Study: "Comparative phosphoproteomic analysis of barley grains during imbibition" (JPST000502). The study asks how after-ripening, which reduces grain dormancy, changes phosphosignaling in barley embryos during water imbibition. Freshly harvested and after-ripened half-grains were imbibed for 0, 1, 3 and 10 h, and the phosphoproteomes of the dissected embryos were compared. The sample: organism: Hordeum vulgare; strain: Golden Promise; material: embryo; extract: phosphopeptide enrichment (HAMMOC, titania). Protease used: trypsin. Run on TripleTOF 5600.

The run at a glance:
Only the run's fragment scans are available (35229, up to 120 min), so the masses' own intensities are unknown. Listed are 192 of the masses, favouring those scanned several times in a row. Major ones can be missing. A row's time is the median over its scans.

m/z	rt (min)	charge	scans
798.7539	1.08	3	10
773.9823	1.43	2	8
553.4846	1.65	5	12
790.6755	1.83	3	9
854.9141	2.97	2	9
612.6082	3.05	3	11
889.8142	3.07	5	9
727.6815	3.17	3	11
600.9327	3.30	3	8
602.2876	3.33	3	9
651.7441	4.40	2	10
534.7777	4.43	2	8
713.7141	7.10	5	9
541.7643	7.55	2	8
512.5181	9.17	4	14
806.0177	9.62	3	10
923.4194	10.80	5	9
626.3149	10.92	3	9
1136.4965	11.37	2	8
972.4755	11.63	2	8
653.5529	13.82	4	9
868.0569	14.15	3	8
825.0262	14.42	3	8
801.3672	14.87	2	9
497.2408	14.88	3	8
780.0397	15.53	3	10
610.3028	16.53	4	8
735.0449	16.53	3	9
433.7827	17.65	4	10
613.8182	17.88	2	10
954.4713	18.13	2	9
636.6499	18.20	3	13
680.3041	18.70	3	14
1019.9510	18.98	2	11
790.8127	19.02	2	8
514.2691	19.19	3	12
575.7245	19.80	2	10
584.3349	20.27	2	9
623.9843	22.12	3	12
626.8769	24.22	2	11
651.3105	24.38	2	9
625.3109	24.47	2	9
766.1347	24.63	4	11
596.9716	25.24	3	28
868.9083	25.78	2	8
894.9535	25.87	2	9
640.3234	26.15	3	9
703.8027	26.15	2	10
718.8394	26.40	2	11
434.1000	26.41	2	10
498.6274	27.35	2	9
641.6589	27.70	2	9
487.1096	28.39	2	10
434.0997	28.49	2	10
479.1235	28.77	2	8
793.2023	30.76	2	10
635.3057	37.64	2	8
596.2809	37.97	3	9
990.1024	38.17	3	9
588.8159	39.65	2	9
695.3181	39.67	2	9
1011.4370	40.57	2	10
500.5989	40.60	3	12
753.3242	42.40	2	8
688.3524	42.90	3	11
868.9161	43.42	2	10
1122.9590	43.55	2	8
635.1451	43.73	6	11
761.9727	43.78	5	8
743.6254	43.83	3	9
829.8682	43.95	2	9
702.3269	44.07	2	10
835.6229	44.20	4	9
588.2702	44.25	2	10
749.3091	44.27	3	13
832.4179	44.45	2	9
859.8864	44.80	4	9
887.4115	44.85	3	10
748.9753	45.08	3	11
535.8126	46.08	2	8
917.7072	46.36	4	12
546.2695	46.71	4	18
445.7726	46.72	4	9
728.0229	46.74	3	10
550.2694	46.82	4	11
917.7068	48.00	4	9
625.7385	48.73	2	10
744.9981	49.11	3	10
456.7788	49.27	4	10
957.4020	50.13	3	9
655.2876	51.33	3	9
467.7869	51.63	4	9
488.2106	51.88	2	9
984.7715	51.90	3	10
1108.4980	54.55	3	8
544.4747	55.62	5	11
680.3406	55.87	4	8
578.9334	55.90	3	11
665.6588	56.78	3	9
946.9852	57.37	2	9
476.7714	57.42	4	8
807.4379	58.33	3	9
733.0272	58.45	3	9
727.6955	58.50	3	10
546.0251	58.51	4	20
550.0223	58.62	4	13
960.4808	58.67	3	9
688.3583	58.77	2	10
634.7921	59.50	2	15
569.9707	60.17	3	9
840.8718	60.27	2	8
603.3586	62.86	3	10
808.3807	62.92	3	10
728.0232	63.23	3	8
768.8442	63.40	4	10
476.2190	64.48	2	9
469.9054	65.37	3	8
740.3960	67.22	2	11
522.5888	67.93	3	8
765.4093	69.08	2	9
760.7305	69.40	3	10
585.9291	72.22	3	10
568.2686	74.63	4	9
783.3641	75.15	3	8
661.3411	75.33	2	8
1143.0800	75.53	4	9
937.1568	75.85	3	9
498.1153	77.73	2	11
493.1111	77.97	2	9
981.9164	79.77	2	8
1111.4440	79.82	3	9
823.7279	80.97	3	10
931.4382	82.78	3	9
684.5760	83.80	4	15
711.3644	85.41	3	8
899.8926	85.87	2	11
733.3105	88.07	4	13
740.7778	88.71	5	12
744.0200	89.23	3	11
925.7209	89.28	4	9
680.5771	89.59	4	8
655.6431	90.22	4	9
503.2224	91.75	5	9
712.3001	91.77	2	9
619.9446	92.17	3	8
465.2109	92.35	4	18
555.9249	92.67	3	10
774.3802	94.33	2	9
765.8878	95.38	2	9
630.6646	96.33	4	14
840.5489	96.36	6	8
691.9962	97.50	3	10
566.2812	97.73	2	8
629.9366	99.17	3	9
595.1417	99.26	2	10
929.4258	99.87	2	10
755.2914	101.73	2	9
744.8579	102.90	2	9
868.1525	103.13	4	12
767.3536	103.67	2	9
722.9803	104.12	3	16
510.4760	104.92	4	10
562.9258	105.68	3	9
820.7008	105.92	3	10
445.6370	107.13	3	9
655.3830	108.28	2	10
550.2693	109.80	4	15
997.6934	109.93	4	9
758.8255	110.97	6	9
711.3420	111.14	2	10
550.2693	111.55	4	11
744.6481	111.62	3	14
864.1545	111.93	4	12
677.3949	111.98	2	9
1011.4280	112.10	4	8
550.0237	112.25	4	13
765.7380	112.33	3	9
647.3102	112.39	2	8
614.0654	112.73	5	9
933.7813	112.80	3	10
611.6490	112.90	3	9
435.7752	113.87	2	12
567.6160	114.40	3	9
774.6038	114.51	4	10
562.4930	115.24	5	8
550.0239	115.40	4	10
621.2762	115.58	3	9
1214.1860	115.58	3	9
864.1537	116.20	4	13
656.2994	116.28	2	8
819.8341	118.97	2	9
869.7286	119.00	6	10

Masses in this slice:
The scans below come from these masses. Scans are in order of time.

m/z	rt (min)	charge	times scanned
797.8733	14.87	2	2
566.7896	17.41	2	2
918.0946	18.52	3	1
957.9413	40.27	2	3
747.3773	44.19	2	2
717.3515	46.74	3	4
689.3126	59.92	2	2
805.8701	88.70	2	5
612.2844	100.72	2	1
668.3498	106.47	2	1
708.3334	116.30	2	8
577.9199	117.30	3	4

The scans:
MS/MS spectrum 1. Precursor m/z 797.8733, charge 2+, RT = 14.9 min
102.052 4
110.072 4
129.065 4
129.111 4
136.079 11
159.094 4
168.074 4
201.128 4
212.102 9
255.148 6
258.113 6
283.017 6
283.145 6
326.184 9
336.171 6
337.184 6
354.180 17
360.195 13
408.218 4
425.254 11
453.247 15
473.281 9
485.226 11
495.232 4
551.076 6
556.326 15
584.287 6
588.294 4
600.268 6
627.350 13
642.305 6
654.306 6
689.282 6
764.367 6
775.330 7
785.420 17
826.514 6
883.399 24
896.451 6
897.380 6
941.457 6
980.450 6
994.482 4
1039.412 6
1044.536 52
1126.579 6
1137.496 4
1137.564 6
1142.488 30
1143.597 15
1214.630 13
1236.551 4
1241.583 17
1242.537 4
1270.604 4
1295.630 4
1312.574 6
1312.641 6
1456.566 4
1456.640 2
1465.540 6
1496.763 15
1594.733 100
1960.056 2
Best match: GGPAAVMQSAAT(+79.97)LNAR (near certain)
Fragment assignments: y10-98 = 1044.536, y10 = 1142.488, y8 = 883.399, b5 = 354.180, y11 = 1241.583, y8-98 = 785.420, y11-98 = 1143.597, b6 = 453.247, y5-98 = 556.326, y3 = 360.195, y6-98 = 627.350, y12-98 = 1214.630, a6 = 425.254, b3 = 212.102, a5 = 326.184, y4 = 473.281, a4 = 255.148, b4 = 283.145, b5-18 = 336.171, b7 = 584.287, y5 = 654.306, b11 = 941.457, b13-98 = 1137.564

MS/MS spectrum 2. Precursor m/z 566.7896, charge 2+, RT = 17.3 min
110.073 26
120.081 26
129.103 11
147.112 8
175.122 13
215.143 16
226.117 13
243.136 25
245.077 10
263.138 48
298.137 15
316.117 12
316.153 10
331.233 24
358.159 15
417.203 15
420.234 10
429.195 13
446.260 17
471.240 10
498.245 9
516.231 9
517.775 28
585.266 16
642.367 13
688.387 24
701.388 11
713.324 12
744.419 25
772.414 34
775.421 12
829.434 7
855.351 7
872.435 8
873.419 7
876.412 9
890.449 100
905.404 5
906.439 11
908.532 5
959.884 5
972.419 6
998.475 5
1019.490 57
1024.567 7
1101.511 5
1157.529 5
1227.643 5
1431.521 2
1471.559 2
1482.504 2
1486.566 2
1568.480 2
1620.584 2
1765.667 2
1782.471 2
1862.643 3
Best match: IEDSIEDAIK (near certain)
Fragment assignments: y8 = 890.449, y9 = 1019.490, b2 = 243.136, y6 = 688.387, y3 = 331.233, y4 = 446.260, a2 = 215.143, b3 = 358.159, int(IEDA) = 429.195, y7 = 775.421, y1-18 = 129.103, y1 = 147.112, y8-18 = 872.435, y8-17 = 873.419

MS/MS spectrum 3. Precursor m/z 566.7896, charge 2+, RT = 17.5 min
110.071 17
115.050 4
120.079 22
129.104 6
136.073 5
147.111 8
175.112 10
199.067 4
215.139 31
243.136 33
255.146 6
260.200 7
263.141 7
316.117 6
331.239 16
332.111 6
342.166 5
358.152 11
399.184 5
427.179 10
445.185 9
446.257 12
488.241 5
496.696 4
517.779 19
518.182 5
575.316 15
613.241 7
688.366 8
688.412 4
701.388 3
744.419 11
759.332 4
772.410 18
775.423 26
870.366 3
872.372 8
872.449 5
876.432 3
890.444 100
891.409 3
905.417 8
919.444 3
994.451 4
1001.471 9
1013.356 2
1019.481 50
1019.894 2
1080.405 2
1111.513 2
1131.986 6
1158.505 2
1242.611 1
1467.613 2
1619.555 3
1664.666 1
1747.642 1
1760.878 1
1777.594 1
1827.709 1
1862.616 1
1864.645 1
Same precursor as scan 2 and at about the same time. The peaks in common include scan 2's b2, y1, y3, y4, y7, y8 and y9.
Best match: IEDSIEDAIK (near certain)
Fragment assignments: y8 = 890.444, y9 = 1019.481, b2 = 243.136, a2 = 215.139, y7 = 775.423, y3 = 331.239, y4 = 446.257, b4-18 = 427.179, y9-18 = 1001.471, b4 = 445.185, y1 = 147.111, y2 = 260.200, y8-18 = 872.449

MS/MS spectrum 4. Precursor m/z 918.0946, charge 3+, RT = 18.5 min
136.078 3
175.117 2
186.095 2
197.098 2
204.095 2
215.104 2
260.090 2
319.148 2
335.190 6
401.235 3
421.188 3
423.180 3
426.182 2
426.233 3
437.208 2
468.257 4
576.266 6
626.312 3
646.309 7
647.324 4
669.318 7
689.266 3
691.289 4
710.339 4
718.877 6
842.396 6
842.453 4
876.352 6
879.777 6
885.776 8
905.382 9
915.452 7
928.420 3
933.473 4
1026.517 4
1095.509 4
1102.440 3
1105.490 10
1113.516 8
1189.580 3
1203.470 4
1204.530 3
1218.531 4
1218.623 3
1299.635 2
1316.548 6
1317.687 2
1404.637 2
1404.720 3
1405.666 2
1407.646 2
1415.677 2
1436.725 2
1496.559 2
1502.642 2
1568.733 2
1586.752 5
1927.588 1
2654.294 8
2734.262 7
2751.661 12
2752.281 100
Best match: RVPDSSVTPSSHSVLTVDVDS(+79.97)GDTSK (very likely)
Fragment assignments: y11-98 = 1105.490, y9-98 = 905.382, b13^2 = 669.318, y6-98 = 576.266, y3 = 335.190, y12 = 1316.548, b8 = 842.453, b14-17^2 = 710.339, b4 = 468.257, y7-98 = 691.289, b10 = 1026.517, y11 = 1203.470, int(SVLT) = 401.235, y10 = 1102.440, b14 = 1436.725, y14 = 1502.642

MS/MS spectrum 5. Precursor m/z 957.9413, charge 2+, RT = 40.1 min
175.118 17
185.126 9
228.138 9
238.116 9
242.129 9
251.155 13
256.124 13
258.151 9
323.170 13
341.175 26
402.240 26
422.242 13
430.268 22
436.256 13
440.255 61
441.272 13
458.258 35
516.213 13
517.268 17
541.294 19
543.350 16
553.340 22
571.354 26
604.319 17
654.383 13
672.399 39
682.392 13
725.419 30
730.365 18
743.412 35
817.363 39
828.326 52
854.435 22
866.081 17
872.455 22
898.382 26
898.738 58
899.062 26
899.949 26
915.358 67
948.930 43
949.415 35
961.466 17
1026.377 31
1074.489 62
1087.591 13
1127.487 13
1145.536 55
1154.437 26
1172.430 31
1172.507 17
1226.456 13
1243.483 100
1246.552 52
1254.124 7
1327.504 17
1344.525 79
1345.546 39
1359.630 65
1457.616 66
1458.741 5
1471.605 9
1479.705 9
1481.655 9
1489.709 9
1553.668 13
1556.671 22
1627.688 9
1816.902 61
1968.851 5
Best match: LESKRC(+57.02)GQDASVES(+79.97)LR (long shot); alternatively LESKRC(+57.02)GQDAS(+79.97)VESLR (long shot)
Same sequence; the site is what is uncertain.
Fragment assignments under the best match: y12 = 1457.616, y12-98 = 1359.630, b9 = 1074.489, b4-18 = 440.255, b10 = 1145.536, prec-18^2 = 948.930, prec-17^2 = 949.415, y7-98 = 743.412, b4 = 458.258, y1 = 175.118, b14 = 1627.688

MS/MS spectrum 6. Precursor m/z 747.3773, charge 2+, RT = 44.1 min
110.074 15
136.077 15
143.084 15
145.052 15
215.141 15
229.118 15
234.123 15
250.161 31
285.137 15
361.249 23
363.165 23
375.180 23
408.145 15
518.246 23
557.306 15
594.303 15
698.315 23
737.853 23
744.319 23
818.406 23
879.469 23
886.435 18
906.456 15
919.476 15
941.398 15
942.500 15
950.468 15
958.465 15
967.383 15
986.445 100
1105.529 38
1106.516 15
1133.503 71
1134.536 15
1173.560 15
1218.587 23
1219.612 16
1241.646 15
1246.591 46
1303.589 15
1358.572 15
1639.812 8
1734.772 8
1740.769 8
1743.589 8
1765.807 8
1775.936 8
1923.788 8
Best match: DVERDEIEFITK (very likely)
Fragment assignments: b8 = 986.445, b9 = 1133.503, b10 = 1246.591, y3 = 361.249, b6 = 744.319, y7 = 879.469

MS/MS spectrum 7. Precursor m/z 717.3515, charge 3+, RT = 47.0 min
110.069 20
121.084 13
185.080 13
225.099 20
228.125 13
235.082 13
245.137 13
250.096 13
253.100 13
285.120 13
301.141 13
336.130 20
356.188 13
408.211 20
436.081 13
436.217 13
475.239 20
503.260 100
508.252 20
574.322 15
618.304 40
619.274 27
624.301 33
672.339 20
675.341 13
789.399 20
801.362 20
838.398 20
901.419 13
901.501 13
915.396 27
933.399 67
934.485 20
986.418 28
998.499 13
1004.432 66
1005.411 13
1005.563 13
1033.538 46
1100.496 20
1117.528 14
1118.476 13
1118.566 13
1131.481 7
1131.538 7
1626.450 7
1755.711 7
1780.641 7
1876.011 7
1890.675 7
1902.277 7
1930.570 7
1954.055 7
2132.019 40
Best match: no reliable match

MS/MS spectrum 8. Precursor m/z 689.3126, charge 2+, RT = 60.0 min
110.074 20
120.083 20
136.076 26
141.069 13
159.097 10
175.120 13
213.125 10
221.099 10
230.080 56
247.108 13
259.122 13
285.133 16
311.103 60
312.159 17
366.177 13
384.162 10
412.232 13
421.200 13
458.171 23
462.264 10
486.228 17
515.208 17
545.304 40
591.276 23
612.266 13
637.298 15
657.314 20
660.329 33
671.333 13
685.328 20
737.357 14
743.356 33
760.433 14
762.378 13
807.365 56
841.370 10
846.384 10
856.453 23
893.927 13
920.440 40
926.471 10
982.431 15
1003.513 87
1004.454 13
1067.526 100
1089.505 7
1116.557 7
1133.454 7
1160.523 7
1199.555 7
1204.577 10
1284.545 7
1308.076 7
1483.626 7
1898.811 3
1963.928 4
Best match: YM(+15.99)FLM(+15.99)DLQER (near certain)
Fragment assignments: y8 = 1067.526, y8-64 = 1003.513, b2 = 311.103, y6 = 807.365, y4 = 545.304, y7 = 920.440, y5 = 660.329, Y immonium = 136.076, b3 = 458.171, y7-64 = 856.453, F immonium = 120.083, prec-64^2 = 657.314, y1 = 175.120, b2-64 = 247.108

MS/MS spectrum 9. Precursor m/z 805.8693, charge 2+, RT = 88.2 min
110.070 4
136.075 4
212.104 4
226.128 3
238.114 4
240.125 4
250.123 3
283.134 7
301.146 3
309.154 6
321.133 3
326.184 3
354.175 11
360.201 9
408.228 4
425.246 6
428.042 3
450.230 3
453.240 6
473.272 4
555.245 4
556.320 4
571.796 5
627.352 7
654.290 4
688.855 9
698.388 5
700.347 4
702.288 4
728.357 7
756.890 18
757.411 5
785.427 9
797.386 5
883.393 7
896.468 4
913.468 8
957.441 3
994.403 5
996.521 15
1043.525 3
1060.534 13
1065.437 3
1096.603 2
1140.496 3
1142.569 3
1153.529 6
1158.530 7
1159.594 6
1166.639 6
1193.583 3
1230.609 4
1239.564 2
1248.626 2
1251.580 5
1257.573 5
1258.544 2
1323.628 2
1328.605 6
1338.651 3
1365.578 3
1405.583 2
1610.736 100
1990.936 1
Relative to scan 1, the neutral mass is about 15.99 Da heavier. Recurring here: that scan's b3, b5, b6, y3, y4, y5 and y8. Shifted by that mass: scan 1's b11 to 957.441, y11 to 1257.573.
Best match: GGPAAVM(+15.99)QSAAT(+79.97)LNAR (near certain)
Fragment assignments: prec = 1610.736, prec-98^2 = 756.890, y10-98 = 1060.534, b5 = 354.175, y8-98 = 785.427, y3 = 360.201, y9-98 = 913.468, y15-98^2 = 728.357, y8 = 883.393, b4 = 283.134, y6-98 = 627.352, b6 = 453.240, y12 = 1328.605, y11-98 = 1159.594, a6 = 425.246, y11 = 1257.573, y7-98 = 698.388, y5 = 654.290, y12-98 = 1230.609, b3 = 212.104, y4 = 473.272, y5-98 = 556.320, b14 = 1365.578, b11 = 957.441, y10-18 = 1140.496, b15-98 = 1338.651, y11-18 = 1239.564

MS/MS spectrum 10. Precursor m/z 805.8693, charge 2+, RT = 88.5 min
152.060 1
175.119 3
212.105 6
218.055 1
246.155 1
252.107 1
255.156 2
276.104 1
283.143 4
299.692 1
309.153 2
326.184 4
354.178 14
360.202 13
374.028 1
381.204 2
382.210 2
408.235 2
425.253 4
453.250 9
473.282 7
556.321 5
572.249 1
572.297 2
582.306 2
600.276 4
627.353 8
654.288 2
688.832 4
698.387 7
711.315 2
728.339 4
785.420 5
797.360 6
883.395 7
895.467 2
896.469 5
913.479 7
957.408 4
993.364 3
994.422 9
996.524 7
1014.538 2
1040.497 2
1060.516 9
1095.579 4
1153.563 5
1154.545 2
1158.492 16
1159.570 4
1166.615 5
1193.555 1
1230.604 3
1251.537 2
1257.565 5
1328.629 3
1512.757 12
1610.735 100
Same precursor as scan 9 and at about the same time. The peaks in common include scan 9's b5, b6, y3, y4, y5, y8, y11 and y12.
Best match: GGPAAVM(+15.99)QSAAT(+79.97)LNAR (near certain)
Fragment assignments: prec = 1610.735, y10 = 1158.492, b5 = 354.178, y3 = 360.202, y10-98 = 1060.516, b6 = 453.250, y9-17 = 994.422, y6-98 = 627.353, y7-98 = 698.387, y9-98 = 913.479, y4 = 473.282, y8 = 883.395, b3 = 212.105, prec-17^2 = 797.360, b13-98 = 1153.563, y8-98 = 785.420, y11 = 1257.565, y5-98 = 556.321, b4 = 283.143, b7 = 600.276, b8 = 728.339, y11-98 = 1159.570, a5 = 326.184, a6 = 425.253, y12-98 = 1230.604, y1 = 175.119, y12 = 1328.629, b8-17 = 711.315, y5 = 654.288, b13 = 1251.537, b12-98 = 1040.497, y2 = 246.155

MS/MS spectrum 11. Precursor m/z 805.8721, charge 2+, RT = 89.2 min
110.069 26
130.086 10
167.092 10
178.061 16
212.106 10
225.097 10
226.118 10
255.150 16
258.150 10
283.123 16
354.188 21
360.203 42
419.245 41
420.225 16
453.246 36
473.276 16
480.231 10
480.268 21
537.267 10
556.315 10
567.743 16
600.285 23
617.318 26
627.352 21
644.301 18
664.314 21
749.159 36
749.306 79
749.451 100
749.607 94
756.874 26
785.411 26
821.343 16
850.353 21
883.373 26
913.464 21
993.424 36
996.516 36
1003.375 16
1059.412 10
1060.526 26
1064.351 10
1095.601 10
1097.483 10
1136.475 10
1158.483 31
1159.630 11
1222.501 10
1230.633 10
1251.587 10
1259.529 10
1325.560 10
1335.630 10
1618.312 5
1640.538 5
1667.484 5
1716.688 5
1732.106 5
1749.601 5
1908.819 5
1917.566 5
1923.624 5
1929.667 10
The same precursor as scan 9. Shared peaks include scan 9's b3, b6, y3 and y4.
Best match: GGPAAVM(+15.99)QSAAT(+79.97)LNAR (toss-up); alternatively GGPAAVM(+15.99)QS(+79.97)AATLNAR (toss-up)
Same sequence; the site is what is uncertain.
Fragment assignments under the best match: y3 = 360.203, b6 = 453.246, y10 = 1158.483, y10-98 = 1060.526, prec-98^2 = 756.874, y8-98 = 785.411, b7 = 600.285, y6-98 = 627.352, y4 = 473.276, b3 = 212.106, int(GPA) = 226.118, y5-98 = 556.315, y12-98 = 1230.633

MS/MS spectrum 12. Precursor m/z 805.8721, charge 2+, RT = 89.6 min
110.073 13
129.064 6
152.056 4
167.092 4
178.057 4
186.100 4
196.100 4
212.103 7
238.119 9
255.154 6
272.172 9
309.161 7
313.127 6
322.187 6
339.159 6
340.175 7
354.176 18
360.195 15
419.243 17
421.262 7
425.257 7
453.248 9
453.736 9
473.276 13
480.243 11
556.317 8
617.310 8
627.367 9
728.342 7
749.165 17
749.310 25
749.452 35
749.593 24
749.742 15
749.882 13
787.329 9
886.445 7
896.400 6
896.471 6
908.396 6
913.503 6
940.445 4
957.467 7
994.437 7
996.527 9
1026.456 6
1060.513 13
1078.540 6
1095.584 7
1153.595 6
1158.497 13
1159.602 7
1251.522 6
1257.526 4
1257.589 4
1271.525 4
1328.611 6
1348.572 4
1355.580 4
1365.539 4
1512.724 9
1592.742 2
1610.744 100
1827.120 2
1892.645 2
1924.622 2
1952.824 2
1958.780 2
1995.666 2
The same precursor as scan 9. Recurring here: scan 9's b3, b5, b6, y3, y4, y11 and y12.
Best match: GGPAAVM(+15.99)QSAAT(+79.97)LNAR (very likely); alternatively GGPAAVM(+15.99)QS(+79.97)AATLNAR (long shot)
Same sequence; the site is what is uncertain.
Fragment assignments under the best match: prec = 1610.744, b5 = 354.176, y3 = 360.195, y4 = 473.276, y10 = 1158.497, y10-98 = 1060.513, y6-98 = 627.367, b6 = 453.248, y5-98 = 556.317, b3 = 212.103, b8 = 728.342, y9-17 = 994.437, y11-98 = 1159.602, y9-98 = 913.503, b13 = 1251.522, y12 = 1328.611, y11 = 1257.589, b14-17 = 1348.572

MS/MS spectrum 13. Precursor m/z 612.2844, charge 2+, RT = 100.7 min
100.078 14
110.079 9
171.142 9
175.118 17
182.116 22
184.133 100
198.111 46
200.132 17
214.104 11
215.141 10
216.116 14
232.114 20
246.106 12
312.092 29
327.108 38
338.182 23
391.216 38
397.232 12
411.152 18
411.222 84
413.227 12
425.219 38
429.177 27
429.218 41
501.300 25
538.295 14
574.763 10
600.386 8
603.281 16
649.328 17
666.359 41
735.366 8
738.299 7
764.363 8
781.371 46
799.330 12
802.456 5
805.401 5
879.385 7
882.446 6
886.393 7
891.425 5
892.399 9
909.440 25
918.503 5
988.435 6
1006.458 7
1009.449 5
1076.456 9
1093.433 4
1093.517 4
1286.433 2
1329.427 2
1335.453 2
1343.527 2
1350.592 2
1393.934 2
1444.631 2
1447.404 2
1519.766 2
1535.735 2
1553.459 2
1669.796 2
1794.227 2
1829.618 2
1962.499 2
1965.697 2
Best match: (+42.01)-ASNQDQLSYR (near certain)
Fragment assignments: y6 = 781.371, y5 = 666.359, y3 = 425.219, y7 = 909.440, y2 = 338.182, y5-17 = 649.328, y1 = 175.118, prec-18^2 = 603.281, y4 = 538.295, y7-17 = 892.399, y6-17 = 764.363, b8 = 886.393, y8-17 = 1006.458, y7-18 = 891.425

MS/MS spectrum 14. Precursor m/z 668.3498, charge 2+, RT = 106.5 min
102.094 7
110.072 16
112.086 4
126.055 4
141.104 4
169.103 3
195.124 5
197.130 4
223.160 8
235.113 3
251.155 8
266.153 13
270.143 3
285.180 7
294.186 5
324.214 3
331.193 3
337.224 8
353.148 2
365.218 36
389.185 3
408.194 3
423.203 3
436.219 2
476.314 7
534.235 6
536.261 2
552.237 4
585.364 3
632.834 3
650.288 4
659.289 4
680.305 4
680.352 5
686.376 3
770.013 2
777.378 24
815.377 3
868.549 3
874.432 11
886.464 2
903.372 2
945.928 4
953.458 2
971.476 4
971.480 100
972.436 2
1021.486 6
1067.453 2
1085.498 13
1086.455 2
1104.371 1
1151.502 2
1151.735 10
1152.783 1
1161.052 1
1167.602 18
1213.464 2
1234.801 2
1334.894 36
Best match: APPVPPPPEGSYK (near certain)
Fragment assignments: y9 = 971.480, b4 = 365.218, y7 = 777.378, y11 = 1167.602, b3 = 266.153, y8 = 874.432, a4 = 337.224, int(PV) = 197.130, a2 = 141.104, y12^2 = 632.834, y4-18 = 436.219, y9-18 = 953.458

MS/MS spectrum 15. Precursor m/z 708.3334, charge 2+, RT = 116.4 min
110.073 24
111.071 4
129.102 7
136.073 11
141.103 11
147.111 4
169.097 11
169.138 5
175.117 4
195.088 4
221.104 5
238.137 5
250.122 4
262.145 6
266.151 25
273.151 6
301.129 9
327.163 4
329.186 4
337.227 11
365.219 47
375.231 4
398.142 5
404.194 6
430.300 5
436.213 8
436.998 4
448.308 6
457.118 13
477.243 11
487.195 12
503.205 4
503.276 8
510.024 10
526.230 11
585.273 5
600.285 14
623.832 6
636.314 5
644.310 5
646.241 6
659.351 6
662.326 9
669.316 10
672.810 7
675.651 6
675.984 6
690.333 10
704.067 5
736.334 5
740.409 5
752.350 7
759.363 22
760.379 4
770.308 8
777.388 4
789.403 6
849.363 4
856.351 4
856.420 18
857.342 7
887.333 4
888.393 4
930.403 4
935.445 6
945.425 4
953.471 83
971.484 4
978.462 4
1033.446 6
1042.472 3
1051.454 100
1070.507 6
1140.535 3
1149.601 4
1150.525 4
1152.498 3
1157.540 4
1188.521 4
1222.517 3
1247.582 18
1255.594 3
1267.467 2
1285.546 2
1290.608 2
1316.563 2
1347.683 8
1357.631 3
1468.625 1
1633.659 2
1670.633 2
Relative to scan 14, this peptide measures about 79.97 Da heavier. Recurring here: that scan's b3 and b4. Moved by the same mass, divided by the ion's charge: scan 14's y7 to 857.342, y9 to 1051.454, y11 to 1247.582, y12^2 to 672.810.
Best match: APPVPPPPEGS(+79.97)YK (near certain)
Fragment assignments: y9 = 1051.454, y9-98 = 953.471, b4 = 365.219, b3 = 266.151, y7-98 = 759.363, y8-98 = 856.420, y11 = 1247.582, b2 = 169.097, Y immonium = 136.073, a2 = 141.103, a4 = 337.227, y9-98^2 = 477.243, y9^2 = 526.230, y6-98 = 662.326, y4-98 = 436.213, y7 = 857.342, y1-18 = 129.102, y12^2 = 672.810, prec-98^2 = 659.351, y12-98^2 = 623.832, y9-18 = 1033.446, y11-98 = 1149.601, y10 = 1150.525, y1 = 147.111

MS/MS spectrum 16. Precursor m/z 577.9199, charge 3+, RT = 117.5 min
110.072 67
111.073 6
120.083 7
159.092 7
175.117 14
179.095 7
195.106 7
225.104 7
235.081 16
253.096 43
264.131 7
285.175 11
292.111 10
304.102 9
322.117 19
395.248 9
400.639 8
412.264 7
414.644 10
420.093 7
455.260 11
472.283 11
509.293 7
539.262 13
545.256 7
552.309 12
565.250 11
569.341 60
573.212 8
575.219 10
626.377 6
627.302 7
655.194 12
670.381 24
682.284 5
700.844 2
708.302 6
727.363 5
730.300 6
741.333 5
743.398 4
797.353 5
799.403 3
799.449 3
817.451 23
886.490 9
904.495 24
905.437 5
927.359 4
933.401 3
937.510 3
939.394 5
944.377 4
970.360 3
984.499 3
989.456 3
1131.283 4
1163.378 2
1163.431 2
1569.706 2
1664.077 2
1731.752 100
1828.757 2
Best match: HDS(+79.97)PSSHSFTPPSIR (very likely)
Fragment assignments: prec = 1731.752, H immonium = 110.072, y5 = 569.341, b2 = 253.096, y6 = 670.381, y8 = 904.495, y7 = 817.451, b3-98 = 322.117, b2-18 = 235.081, y1 = 175.117, y5-17 = 552.309, y5^2 = 285.175, y4 = 472.283, y4-17 = 455.260, b7^2 = 414.644, y8-18 = 886.490, b10-18^2 = 573.212, prec-98^3 = 545.256, F immonium = 120.083, b3 = 420.093, b7-98 = 730.300, y7-18 = 799.449, b10 = 1163.431

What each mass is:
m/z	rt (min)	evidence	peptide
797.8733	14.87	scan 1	GGPAAVMQSAAT(+79.97)LNAR
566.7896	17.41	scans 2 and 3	IEDSIEDAIK
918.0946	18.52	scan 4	RVPDSSVTPSSHSVLTVDVDS(+79.97)GDTSK
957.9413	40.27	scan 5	LESKRC(+57.02)GQDASVES(+79.97)LR (only a guess)
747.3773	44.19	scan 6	DVERDEIEFITK
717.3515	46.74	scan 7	no label
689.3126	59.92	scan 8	YM(+15.99)FLM(+15.99)DLQER
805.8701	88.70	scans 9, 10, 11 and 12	GGPAAVM(+15.99)QSAAT(+79.97)LNAR
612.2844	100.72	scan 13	(+42.01)-ASNQDQLSYR
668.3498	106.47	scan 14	APPVPPPPEGSYK
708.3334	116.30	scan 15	APPVPPPPEGS(+79.97)YK
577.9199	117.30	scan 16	HDS(+79.97)PSSHSFTPPSIR